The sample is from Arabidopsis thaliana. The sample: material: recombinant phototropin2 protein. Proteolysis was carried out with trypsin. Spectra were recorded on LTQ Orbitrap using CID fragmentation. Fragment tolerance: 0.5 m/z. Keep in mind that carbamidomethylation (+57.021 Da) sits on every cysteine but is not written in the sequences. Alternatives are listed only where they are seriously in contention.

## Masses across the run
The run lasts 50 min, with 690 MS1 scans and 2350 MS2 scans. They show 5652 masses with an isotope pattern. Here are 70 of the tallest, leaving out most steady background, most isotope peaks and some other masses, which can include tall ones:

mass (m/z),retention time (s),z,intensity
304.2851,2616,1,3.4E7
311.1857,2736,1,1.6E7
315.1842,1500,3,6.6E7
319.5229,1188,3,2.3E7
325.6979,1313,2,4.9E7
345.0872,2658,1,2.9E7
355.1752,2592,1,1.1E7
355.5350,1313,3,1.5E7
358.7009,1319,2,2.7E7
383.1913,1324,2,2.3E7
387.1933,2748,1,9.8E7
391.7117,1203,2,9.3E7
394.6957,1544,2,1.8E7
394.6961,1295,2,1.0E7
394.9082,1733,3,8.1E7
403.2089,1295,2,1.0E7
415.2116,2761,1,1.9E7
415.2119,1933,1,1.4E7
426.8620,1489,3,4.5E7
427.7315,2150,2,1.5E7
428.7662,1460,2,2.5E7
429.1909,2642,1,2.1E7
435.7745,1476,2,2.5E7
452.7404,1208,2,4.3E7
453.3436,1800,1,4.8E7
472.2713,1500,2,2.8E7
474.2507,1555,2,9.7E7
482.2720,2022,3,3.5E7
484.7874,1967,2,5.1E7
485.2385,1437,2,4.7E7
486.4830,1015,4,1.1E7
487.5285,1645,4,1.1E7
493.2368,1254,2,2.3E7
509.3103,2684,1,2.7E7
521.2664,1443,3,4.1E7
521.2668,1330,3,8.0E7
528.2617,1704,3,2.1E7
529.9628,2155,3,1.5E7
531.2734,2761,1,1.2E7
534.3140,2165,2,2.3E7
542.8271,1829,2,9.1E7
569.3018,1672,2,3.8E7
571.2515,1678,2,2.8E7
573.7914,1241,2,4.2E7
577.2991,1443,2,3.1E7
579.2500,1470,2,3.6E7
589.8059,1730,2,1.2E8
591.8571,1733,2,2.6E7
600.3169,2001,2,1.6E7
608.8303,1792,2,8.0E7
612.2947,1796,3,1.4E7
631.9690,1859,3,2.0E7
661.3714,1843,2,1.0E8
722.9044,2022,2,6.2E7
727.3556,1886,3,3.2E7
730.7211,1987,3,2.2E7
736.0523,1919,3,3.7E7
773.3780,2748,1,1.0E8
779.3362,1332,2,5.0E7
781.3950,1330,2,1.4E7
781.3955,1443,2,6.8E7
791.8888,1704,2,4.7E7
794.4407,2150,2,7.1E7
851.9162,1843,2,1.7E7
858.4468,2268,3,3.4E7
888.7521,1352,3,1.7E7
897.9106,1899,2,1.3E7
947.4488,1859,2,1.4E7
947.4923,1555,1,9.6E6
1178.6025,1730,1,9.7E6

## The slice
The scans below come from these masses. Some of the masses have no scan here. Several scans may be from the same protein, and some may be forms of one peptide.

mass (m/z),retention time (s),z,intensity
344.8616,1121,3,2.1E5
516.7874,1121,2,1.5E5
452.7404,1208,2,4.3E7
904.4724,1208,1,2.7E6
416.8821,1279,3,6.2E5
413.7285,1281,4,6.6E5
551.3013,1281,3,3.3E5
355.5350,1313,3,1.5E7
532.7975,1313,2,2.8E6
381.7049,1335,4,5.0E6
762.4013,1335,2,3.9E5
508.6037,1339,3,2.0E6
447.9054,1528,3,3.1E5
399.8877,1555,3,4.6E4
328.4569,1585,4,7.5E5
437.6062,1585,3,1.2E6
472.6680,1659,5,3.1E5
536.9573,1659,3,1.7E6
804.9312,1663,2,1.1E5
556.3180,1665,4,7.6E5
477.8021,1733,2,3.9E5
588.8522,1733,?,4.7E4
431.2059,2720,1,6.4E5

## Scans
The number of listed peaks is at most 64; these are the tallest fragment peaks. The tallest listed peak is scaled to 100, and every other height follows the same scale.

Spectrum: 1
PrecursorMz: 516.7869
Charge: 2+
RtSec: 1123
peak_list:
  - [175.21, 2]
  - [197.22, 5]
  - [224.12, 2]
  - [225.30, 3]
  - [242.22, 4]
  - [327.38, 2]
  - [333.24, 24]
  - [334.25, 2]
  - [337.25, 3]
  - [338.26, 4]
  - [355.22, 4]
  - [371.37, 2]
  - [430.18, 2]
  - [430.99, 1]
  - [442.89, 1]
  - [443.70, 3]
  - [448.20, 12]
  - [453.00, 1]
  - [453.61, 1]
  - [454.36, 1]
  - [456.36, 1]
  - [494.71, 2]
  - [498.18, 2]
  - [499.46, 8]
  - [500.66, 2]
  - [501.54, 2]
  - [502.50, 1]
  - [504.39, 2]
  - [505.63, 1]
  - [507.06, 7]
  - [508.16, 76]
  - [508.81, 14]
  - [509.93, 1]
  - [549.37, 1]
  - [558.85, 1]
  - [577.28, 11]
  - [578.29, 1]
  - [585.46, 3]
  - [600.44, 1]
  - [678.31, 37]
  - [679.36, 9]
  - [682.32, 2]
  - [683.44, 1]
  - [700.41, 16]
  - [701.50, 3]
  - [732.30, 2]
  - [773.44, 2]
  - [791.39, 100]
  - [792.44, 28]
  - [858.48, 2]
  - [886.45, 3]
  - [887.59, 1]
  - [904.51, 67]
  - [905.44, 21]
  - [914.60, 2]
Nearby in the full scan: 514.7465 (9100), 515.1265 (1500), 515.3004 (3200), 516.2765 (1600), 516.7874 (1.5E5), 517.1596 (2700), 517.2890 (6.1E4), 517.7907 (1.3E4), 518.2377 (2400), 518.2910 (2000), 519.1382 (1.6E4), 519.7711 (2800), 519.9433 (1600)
Putative IDs: {"KILTEDSAR": "confident, 99%"}
From: Phototropin-2 (PHOT2, P93025)
Peaks accounted for:
| m/z | ion |
|---|---|
| 225.30 | b(2)-NH3 |
| 242.22 | b(2) |
| 333.24 | y(3) |
| 337.25 | b(3)-H2O |
| 338.26 | b(3)-NH3 |
| 355.22 | b(3) |
| 430.18 | y(4)-H2O |
| 448.20 | y(4) |
| 456.36 | b(4) |
| 508.16 | prec-H2O^2 |
| 577.28 | y(5) |
| 578.29 | y(5) M+1 |
| 585.46 | b(5) |
| 678.31 | y(6) |
| 679.36 | y(6) M+1 |
| 700.41 | b(6) |
| 701.50 | b(6) M+1 |
| 773.44 | y(7)-H2O |
| 791.39 | y(7) |
| 792.44 | y(7) M+1 |
| 858.48 | b(8) |
| 886.45 | y(8)-H2O |
| 887.59 | y(8)-H2O M+1 |
| 904.51 | y(8) |
| 905.44 | y(8) M+1 |

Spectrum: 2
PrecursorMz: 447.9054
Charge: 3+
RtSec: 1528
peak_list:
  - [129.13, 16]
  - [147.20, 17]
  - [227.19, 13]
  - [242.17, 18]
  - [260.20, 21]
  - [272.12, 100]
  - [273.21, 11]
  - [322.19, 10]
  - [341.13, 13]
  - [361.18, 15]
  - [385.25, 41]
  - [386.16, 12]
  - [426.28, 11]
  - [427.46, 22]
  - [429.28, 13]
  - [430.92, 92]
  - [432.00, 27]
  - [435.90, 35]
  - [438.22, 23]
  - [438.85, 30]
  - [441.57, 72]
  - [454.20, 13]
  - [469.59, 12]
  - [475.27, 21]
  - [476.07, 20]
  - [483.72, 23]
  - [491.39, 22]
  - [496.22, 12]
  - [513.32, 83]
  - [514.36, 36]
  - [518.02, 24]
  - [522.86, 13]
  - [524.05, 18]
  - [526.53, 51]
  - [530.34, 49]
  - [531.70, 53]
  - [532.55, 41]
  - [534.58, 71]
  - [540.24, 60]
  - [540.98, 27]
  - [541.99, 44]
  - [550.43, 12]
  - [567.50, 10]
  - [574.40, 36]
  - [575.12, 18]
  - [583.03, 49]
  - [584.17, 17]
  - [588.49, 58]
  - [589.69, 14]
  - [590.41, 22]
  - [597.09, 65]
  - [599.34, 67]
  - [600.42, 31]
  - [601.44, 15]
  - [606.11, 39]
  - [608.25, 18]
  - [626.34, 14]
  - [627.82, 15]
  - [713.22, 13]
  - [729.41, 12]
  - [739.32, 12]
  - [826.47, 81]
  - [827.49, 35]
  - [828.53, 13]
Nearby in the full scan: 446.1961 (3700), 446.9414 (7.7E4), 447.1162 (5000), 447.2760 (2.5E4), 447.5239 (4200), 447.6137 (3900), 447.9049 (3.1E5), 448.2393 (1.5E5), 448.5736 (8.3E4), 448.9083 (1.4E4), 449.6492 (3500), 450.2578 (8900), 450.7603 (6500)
Putative IDs: {"SGDTGSVHLVELK": "confident, 99%"}
From: Phototropin-2 (PHOT2, P93025)
Peaks accounted for:
| m/z | ion |
|---|---|
| 129.13 | y(1)-H2O |
| 147.20 | y(1) |
| 242.17 | y(2)-H2O or b(3)-H2O |
| 260.20 | y(2) or b(3) |
| 361.18 | b(4) |
| 491.39 | y(9)^2 |
| 541.99 | y(10)^2 or b(11)^2 |
| 599.34 | y(11)^2 |
| 627.82 | y(12)^2 |

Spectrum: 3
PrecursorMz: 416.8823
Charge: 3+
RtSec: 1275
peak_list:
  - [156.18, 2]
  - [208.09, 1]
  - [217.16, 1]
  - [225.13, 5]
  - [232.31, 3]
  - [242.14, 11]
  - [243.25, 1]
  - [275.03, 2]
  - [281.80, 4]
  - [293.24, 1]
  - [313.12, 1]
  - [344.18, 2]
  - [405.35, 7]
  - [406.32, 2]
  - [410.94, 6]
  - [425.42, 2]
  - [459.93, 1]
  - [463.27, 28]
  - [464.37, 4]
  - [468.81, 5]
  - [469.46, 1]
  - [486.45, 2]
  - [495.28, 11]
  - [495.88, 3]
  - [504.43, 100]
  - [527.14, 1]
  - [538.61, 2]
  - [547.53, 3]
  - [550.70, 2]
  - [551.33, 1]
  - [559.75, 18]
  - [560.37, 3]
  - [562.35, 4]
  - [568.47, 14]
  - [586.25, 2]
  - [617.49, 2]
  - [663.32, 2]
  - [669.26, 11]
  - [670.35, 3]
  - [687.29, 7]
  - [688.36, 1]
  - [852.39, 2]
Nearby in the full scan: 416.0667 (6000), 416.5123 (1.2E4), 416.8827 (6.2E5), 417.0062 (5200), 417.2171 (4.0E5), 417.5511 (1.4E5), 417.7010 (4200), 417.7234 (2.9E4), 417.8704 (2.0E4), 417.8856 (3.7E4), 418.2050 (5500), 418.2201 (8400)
Putative IDs: {"IQASGETVGLHH": "confident, 99%"}
From: Phototropin-2 (PHOT2, P93025)
Peaks accounted for:
| m/z | ion |
|---|---|
| 156.18 | y(1) |
| 225.13 | b(2)-NH3 |
| 232.31 | y(4)^2 |
| 242.14 | b(2) |
| 281.80 | y(5)^2 |
| 410.94 | prec-H2O^3 |
| 425.42 | y(8)^2 |
| 463.27 | y(4) |
| 464.37 | y(4) M+1 |
| 468.81 | y(9)^2 |
| 495.28 | y(10)-H2O^2 |
| 504.43 | y(10)^2 |
| 547.53 | b(11)^2 |
| 559.75 | y(11)-NH3^2 or y(11)-H2O^2 |
| 562.35 | y(5) |
| 568.47 | y(11)^2 |
| 669.26 | b(7)-H2O |
| 687.29 | b(7) |
| 688.36 | b(7) M+1 |

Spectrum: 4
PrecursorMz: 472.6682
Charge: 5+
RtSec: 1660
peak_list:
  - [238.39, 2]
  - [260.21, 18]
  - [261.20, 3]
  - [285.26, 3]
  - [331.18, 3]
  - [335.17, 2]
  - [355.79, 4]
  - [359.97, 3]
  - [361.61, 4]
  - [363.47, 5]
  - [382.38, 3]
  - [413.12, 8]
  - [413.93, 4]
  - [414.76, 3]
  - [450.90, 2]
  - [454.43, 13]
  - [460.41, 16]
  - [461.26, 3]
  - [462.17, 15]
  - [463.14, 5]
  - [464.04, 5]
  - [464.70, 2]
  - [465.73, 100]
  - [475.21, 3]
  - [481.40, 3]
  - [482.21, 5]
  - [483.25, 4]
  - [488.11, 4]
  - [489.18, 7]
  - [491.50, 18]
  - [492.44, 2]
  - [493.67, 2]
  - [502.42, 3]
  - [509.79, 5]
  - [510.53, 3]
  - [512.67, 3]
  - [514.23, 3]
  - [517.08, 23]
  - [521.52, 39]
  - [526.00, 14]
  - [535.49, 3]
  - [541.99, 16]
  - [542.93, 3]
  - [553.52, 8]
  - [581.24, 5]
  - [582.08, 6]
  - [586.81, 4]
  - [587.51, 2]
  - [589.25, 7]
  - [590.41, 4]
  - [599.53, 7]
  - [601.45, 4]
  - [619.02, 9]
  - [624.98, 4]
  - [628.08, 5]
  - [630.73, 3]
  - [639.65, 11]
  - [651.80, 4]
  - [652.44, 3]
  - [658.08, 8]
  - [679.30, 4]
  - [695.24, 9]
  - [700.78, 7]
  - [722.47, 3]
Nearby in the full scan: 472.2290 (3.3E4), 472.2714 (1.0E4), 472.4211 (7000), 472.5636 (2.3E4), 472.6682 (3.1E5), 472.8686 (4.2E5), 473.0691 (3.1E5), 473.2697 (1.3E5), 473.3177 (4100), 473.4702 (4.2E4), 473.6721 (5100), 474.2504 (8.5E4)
Putative IDs: {"HFKPIKPLGSGDTGSVHLVELK": "confident, 99%"}
From: Phototropin-2 (PHOT2, P93025)
Peaks accounted for:
| m/z | ion |
|---|---|
| 260.21 | y(2) |
| 285.26 | b(2) |
| 413.12 | b(3) |
| 460.41 | b(13)^3 |
| 491.50 | y(9)^2 |
| 541.99 | y(10)^2 |
| 601.45 | y(5) |
| 639.65 | b(12)^2 |
| 658.08 | b(19)^3 |

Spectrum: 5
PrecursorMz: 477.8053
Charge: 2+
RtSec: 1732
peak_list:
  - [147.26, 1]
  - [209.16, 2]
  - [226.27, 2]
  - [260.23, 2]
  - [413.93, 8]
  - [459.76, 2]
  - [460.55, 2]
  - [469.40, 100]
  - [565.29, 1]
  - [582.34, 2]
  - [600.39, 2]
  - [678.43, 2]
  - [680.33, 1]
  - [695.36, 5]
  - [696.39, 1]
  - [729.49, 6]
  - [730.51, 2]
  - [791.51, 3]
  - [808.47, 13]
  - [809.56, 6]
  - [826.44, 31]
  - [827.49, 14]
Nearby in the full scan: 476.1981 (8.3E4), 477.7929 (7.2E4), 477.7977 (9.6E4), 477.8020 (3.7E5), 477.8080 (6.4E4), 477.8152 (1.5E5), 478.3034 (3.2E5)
Putative IDs: {"KPENILLK": "fairly confident, 90%"}
From: Phototropin-2 (PHOT2, P93025)
Peaks accounted for:
| m/z | ion |
|---|---|
| 209.16 | b(2)-NH3 |
| 226.27 | b(2) |
| 260.23 | y(2) |
| 413.93 | y(7)^2 |
| 600.39 | y(5) |
| 695.36 | b(6) |
| 696.39 | b(6) M+1 |
| 729.49 | y(6) |
| 730.51 | y(6) M+1 |
| 791.51 | b(7)-NH3 |
| 808.47 | b(7) |
| 826.44 | y(7) |
| 827.49 | y(7) M+1 |

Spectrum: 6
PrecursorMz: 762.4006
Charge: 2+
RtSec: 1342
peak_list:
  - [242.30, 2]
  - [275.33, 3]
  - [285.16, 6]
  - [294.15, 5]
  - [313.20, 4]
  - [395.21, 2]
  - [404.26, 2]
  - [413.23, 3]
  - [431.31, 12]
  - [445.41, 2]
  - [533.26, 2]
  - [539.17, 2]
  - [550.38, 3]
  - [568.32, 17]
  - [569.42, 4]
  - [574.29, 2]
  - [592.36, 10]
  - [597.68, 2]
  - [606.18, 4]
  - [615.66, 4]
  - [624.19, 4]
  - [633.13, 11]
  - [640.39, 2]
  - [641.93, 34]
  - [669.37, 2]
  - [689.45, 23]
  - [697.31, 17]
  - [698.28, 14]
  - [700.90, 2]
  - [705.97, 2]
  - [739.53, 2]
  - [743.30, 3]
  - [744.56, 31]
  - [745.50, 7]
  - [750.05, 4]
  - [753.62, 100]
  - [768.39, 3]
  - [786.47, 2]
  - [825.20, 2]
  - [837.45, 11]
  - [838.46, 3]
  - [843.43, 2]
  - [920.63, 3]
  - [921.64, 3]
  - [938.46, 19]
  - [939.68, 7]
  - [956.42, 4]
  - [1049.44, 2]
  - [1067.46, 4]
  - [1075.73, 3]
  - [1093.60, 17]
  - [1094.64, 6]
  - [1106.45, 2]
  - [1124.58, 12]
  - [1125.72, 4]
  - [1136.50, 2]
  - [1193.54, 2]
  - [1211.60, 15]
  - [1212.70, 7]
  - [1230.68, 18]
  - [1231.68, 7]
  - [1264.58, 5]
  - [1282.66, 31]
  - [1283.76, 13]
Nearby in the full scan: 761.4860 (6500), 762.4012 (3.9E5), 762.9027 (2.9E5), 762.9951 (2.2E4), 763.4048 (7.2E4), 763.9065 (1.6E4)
Relative to scan 3, the neutral mass is about 275.16 Da heavier. Shared peaks include scan 3's b(2). Moved by the same mass, divided by the ion's charge: scan 3's y(1) to 431.31 (y(3) here), y(5) to 837.45 (y(7) here), y(10)^2 to 641.93 (y(12)^2 here).
Putative IDs: {"IQASGETVGLHHFK": "confident, 99%"}
From: Phototropin-2 (PHOT2, P93025)
Peaks accounted for:
| m/z | ion |
|---|---|
| 242.30 | b(2) |
| 285.16 | a(3) |
| 294.15 | y(2) |
| 313.20 | b(3) |
| 413.23 | y(3)-H2O |
| 431.31 | y(3) |
| 550.38 | y(4)-H2O |
| 568.32 | y(4) or b(6)-H2O |
| 633.13 | y(12)-H2O^2 |
| 641.93 | y(12)^2 |
| 669.37 | b(7)-H2O |
| 689.45 | b(13)^2 |
| 753.62 | prec-H2O^2 |
| 768.39 | b(8)-H2O |
| 786.47 | b(8) |
| 837.45 | y(7) |
| 838.46 | y(7) M+1 |
| 843.43 | b(9) |
| 920.63 | y(8)-H2O |
| 938.46 | y(8) or b(10)-H2O |
| 956.42 | b(10) |
| 1093.60 | b(11) |
| 1094.64 | b(11) M+1 |
| 1124.58 | y(10) |
| 1125.72 | y(10) M+1 |
| 1193.54 | y(11)-H2O |
| 1211.60 | y(11) |
| 1230.68 | b(12) |
| 1231.68 | b(12) M+1 |
| 1264.58 | y(12)-H2O |
| 1282.66 | y(12) |
| 1283.76 | y(12) M+1 |

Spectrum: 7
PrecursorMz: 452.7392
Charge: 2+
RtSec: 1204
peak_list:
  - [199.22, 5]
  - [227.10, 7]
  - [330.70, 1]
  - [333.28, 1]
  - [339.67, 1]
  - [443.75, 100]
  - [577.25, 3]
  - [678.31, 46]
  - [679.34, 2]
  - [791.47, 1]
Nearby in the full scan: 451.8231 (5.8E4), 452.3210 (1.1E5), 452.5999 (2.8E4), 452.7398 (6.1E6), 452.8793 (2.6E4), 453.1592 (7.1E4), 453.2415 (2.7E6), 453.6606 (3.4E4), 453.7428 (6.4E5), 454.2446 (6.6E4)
Compared with scan 1, this peptide measures about 128.10 Da lighter. Shared peaks include scan 1's y(3), y(5) and y(6). Shifted by that mass: scan 1's b(3) to 227.10 (b(2) here).
Putative IDs: {"ILTEDSAR": "confident, 99%"}
From: Phototropin-2 (PHOT2, P93025)
Peaks accounted for:
| m/z | ion |
|---|---|
| 199.22 | a(2) |
| 227.10 | b(2) |
| 333.28 | y(3) |
| 443.75 | prec-H2O^2 |
| 577.25 | y(5) |
| 678.31 | y(6) |
| 679.34 | y(6) M+1 |

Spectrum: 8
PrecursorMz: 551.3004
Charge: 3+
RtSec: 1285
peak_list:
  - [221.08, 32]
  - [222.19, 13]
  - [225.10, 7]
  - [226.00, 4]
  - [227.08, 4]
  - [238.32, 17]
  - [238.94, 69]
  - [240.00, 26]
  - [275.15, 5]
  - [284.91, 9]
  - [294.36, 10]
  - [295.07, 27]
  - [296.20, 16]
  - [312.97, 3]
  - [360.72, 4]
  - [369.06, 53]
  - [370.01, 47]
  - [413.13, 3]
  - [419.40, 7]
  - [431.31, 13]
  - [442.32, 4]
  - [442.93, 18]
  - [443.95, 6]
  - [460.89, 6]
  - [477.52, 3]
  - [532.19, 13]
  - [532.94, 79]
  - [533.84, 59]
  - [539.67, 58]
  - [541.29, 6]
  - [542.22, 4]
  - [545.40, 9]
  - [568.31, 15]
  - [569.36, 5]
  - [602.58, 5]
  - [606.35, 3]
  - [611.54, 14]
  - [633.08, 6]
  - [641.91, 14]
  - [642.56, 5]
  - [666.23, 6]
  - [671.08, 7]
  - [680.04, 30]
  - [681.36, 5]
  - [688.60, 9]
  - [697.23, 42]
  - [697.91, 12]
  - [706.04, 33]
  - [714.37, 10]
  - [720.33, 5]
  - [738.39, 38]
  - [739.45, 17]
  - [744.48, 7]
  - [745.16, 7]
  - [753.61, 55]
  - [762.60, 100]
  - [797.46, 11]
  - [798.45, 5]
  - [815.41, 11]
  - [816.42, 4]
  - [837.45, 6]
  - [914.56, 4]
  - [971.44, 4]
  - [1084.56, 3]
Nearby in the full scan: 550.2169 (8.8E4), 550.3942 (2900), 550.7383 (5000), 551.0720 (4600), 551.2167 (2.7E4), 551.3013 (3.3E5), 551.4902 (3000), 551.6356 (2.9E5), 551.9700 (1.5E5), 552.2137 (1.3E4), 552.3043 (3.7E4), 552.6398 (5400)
Compared with scan 6, the neutral mass is about 128.09 Da heavier. Recurring here: that scan's y(2), y(3), y(7) and y(12)^2. Moved by the same mass, divided by the ion's charge: that scan's b(8) to 914.56 (b(9) here), b(9) to 971.44 (b(10) here), b(10) to 1084.56 (b(11) here), b(13)^2 to 753.61 (b(14)^2 here).
Putative IDs: {"KIQASGETVGLHHFK": "confident, 99%"}
From: Phototropin-2 (PHOT2, P93025)
Peaks accounted for:
| m/z | ion |
|---|---|
| 221.08 | b(4)^2 |
| 225.10 | b(2)-NH3 |
| 284.91 | y(4)^2 |
| 294.36 | y(2) |
| 419.40 | y(7)^2 |
| 431.31 | y(3) |
| 545.40 | prec-H2O^3 |
| 568.31 | y(4) |
| 569.36 | y(4) M+1 |
| 606.35 | y(11)^2 |
| 611.54 | b(12)^2 |
| 641.91 | y(12)^2 |
| 680.04 | b(13)^2 |
| 681.36 | y(5) |
| 706.04 | y(13)^2 |
| 714.37 | b(7) |
| 720.33 | y(6)-H2O |
| 738.39 | y(6) |
| 739.45 | y(6) M+1 |
| 753.61 | b(14)^2 |
| 762.60 | y(14)^2 |
| 797.46 | b(8)-H2O |
| 798.45 | b(8)-H2O M+1 |
| 815.41 | b(8) |
| 816.42 | b(8) M+1 |
| 837.45 | y(7) |
| 914.56 | b(9) |
| 971.44 | b(10) |
| 1084.56 | b(11) |

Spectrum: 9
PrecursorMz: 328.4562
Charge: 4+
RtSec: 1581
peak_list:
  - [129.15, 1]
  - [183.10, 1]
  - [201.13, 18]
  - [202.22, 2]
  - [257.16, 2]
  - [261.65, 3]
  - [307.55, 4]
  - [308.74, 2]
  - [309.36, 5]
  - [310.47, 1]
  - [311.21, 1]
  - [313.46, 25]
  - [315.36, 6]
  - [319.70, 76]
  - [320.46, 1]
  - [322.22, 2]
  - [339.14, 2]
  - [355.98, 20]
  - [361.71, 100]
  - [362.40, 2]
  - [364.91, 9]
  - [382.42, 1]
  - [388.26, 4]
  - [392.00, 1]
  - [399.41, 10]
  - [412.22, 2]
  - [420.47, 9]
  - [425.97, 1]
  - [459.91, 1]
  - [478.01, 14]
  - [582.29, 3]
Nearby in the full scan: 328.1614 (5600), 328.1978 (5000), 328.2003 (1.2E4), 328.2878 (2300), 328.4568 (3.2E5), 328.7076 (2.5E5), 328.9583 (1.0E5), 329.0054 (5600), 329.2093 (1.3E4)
Putative IDs: {"DLKPENILLKK": "confident, 99%"}
From: Phototropin-2 (PHOT2, P93025)
Peaks accounted for:
| m/z | ion |
|---|---|
| 201.13 | a(2) |
| 307.55 | y(5)^2 |
| 361.71 | y(9)^3 |
| 364.91 | y(6)^2 |
| 388.26 | y(3) |
| 399.41 | y(10)^3 |
| 420.47 | y(7)-H2O^2 |
| 478.01 | y(8)^2 |

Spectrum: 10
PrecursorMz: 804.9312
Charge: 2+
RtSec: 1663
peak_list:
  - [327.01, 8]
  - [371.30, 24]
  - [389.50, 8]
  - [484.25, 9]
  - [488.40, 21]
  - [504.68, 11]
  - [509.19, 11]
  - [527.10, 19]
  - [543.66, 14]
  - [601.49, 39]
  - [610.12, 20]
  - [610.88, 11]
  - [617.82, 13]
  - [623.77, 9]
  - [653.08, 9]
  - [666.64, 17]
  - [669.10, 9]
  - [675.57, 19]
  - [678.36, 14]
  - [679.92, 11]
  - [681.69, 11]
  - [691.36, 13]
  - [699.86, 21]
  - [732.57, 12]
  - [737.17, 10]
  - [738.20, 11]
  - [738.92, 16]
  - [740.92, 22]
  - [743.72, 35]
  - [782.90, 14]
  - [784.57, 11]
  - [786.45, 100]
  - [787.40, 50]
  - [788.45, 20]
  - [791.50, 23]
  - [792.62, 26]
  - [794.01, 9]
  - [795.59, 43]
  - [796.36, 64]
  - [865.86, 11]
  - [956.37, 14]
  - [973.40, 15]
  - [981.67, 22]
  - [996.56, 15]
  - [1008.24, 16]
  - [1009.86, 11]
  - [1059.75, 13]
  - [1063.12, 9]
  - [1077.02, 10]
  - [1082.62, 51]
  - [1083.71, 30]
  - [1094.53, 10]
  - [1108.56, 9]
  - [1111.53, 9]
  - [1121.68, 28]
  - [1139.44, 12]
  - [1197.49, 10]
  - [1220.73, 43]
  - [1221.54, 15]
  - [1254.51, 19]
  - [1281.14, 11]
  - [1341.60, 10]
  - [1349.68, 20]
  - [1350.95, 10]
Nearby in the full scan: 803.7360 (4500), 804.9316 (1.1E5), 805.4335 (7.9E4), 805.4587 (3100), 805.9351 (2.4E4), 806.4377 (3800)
Putative IDs: {"PLGSGDTGSVHLVELK": "confident, 99%"}
From: Phototropin-2 (PHOT2, P93025)
Peaks accounted for:
| m/z | ion |
|---|---|
| 371.30 | y(3)-H2O |
| 389.50 | y(3) |
| 488.40 | y(4) |
| 509.19 | b(6)-H2O |
| 527.10 | b(6) |
| 601.49 | y(5) |
| 796.36 | prec-H2O^2 |
| 981.67 | y(9) |
| 1082.62 | y(10) |
| 1083.71 | y(10) M+1 |
| 1121.68 | b(12) |
| 1220.73 | b(13) |
| 1221.54 | b(13) M+1 |
| 1341.60 | y(13) |
| 1349.68 | b(14) |

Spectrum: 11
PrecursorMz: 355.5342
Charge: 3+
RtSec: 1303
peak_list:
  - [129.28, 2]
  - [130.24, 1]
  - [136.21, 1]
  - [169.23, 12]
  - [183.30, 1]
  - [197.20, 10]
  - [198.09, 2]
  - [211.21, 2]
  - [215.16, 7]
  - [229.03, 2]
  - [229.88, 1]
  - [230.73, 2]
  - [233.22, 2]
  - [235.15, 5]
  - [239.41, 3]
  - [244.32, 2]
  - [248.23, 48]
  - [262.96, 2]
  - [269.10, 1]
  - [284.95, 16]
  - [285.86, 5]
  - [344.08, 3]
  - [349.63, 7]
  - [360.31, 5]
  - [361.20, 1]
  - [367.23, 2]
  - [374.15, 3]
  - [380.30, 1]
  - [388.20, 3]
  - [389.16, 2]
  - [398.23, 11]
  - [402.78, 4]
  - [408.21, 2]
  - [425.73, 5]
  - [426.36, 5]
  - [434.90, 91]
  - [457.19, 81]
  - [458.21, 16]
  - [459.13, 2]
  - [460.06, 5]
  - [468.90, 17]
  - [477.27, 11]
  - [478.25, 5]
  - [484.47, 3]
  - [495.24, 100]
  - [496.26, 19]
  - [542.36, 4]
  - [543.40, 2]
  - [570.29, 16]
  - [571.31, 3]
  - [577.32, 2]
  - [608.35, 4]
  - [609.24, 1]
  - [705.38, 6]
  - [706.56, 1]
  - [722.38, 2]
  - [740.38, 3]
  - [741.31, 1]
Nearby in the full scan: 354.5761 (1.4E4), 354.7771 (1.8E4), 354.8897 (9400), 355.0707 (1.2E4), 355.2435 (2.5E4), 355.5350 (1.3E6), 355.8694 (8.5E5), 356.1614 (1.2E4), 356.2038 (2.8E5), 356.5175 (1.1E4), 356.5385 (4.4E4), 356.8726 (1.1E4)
Putative IDs: {"PVYPLPHNK": "confident, 99%"}
From: Phototropin-2 (PHOT2, P93025)
Peaks accounted for:
| m/z | ion |
|---|---|
| 169.23 | a(2) |
| 197.20 | b(2) |
| 248.23 | y(4)^2 |
| 360.31 | b(3) |
| 361.20 | b(3) M+1 |
| 398.23 | y(3) |
| 402.78 | b(7)^2 |
| 434.90 | y(7)^2 |
| 457.19 | b(4) |
| 458.21 | b(4) M+1 |
| 484.47 | y(8)^2 |
| 495.24 | y(4) |
| 496.26 | y(4) M+1 |
| 570.29 | b(5) |
| 571.31 | b(5) M+1 |
| 608.35 | y(5) |
| 609.24 | y(5) M+1 |
| 705.38 | y(6) |
| 706.56 | y(6) M+1 |

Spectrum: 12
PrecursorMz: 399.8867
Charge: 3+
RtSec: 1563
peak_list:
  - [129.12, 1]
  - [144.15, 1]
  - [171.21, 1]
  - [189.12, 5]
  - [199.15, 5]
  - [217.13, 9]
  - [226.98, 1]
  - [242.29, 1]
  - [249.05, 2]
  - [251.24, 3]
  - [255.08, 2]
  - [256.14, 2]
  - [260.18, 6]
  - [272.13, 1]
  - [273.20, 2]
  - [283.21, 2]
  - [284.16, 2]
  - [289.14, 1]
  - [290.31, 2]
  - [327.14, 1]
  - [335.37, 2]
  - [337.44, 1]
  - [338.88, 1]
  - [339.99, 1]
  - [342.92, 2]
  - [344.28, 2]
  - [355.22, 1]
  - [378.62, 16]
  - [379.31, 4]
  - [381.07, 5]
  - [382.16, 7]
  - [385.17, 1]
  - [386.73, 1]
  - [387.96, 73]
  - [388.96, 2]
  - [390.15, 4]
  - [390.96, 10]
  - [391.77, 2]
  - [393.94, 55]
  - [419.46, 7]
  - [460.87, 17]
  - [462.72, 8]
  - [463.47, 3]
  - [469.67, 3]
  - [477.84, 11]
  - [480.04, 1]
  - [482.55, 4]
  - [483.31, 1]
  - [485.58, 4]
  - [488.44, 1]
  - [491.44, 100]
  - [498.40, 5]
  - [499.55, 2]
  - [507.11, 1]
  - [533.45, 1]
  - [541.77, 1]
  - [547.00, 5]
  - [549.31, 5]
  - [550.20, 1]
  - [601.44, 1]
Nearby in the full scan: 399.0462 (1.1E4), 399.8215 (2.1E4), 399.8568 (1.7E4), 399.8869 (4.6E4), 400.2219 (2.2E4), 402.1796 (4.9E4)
Putative IDs: {"DTGSVHLVELK": "confident, 99%"}
From: Phototropin-2 (PHOT2, P93025)
Peaks accounted for:
| m/z | ion |
|---|---|
| 189.12 | a(2) |
| 199.15 | b(2)-H2O |
| 217.13 | b(2) |
| 256.14 | b(3)-H2O |
| 260.18 | y(2) |
| 393.94 | prec-H2O^3 |
| 419.46 | y(7)^2 |
| 460.87 | b(9)-H2O^2 |
| 462.72 | y(8)^2 |
| 491.44 | y(9)^2 |

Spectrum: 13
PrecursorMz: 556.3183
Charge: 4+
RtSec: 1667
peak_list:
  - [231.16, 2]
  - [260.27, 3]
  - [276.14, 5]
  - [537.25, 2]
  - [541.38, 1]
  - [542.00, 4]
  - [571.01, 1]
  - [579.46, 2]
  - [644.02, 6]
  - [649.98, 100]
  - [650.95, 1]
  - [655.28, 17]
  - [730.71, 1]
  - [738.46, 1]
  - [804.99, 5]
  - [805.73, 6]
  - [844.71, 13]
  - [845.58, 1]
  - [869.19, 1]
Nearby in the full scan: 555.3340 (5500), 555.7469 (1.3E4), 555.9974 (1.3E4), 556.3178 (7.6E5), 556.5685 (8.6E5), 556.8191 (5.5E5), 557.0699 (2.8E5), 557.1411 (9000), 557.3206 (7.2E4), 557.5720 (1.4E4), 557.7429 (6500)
Compared with scan 4, the neutral mass is about 137.06 Da lighter. Shared peaks include scan 4's y(2) and y(10)^2. Shifted by that mass: that scan's b(3) to 276.14 (b(2) here).
Putative IDs: {"FKPIKPLGSGDTGSVHLVELK": "fairly confident, 90%"}
From: Phototropin-2 (PHOT2, P93025)
Peaks accounted for:
| m/z | ion |
|---|---|
| 260.27 | y(2) |
| 276.14 | b(2) |
| 542.00 | y(10)^2 |
| 649.98 | b(13)^2 or y(19)^3 |
| 655.28 | b(19)^3 |
| 804.99 | y(16)^2 |

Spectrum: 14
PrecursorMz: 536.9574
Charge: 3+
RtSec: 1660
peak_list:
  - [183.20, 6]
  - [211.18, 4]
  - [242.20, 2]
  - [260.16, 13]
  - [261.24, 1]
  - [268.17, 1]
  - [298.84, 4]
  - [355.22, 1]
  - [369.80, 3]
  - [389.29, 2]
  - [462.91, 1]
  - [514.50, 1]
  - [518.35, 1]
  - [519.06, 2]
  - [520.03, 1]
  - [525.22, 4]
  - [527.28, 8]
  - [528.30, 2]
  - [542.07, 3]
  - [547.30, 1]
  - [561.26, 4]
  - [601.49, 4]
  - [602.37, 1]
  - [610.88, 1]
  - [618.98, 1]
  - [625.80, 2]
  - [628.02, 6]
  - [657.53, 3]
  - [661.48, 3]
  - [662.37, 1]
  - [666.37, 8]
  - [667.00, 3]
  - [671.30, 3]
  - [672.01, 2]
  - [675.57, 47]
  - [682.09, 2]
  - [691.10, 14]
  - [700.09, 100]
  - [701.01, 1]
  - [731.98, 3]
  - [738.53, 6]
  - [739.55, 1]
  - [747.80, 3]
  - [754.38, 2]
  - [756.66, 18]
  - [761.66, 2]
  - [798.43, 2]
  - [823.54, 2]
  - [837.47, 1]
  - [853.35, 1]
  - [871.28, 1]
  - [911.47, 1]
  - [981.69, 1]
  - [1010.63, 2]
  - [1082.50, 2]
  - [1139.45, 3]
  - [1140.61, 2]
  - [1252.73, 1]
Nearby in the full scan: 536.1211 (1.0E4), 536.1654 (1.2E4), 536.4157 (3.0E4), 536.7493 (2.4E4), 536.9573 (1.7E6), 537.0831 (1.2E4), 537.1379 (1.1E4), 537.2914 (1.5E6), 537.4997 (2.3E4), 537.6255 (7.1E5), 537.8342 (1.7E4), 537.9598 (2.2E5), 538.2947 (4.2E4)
Relative to scan 4, the neutral mass is about 750.45 Da lighter. The peaks in common include that scan's y(2), y(5) and y(10)^2.
Putative IDs: {"PLGSGDTGSVHLVELK": "confident, 99%"}
From: Phototropin-2 (PHOT2, P93025)
Peaks accounted for:
| m/z | ion |
|---|---|
| 183.20 | a(2) |
| 211.18 | b(2) |
| 242.20 | y(2)-H2O |
| 260.16 | y(2) |
| 369.80 | y(6)^2 |
| 527.28 | b(6) |
| 528.30 | b(6) M+1 |
| 542.07 | y(10)^2 |
| 561.26 | b(12)^2 |
| 601.49 | y(5) |
| 602.37 | y(5) M+1 |
| 628.02 | y(12)^2 |
| 666.37 | b(14)-H2O^2 |
| 671.30 | y(13)^2 |
| 675.57 | b(14)^2 |
| 691.10 | y(14)-H2O^2 |
| 700.09 | y(14)^2 |
| 731.98 | b(15)^2 |
| 738.53 | y(6) |
| 739.55 | y(6) M+1 |
| 756.66 | y(15)^2 |

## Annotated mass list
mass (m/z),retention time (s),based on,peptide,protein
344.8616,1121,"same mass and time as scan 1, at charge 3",KILTEDSAR,PHOT2
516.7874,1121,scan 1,KILTEDSAR,PHOT2
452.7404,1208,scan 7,ILTEDSAR,PHOT2
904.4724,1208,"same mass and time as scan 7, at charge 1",ILTEDSAR,PHOT2
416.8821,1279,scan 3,IQASGETVGLHH,PHOT2
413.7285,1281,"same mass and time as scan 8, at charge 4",KIQASGETVGLHHFK,PHOT2
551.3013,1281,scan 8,KIQASGETVGLHHFK,PHOT2
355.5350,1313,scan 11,PVYPLPHNK,PHOT2
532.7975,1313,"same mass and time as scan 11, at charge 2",PVYPLPHNK,PHOT2
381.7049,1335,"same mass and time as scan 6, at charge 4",IQASGETVGLHHFK,PHOT2
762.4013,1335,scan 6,IQASGETVGLHHFK,PHOT2
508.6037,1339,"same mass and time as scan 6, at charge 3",IQASGETVGLHHFK,PHOT2
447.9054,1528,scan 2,SGDTGSVHLVELK,PHOT2
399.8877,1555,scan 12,DTGSVHLVELK,PHOT2
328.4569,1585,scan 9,DLKPENILLKK,PHOT2
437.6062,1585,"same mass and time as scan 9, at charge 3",DLKPENILLKK,PHOT2
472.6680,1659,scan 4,HFKPIKPLGSGDTGSVHLVELK,PHOT2
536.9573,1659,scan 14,PLGSGDTGSVHLVELK,PHOT2
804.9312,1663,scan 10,PLGSGDTGSVHLVELK,PHOT2
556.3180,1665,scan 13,FKPIKPLGSGDTGSVHLVELK,PHOT2
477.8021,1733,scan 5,KPENILLK,PHOT2
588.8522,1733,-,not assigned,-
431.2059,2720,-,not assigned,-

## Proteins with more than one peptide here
- Scans 1, 2, 3, 4, 5, 6, 7, 8, 9, 10, 11, 12, 13 and 14: 13 peptides of Phototropin-2 (PHOT2, P93025). These scans cover residues 546-554, 564-597, 672-680 and 702-712 of its 915 residues.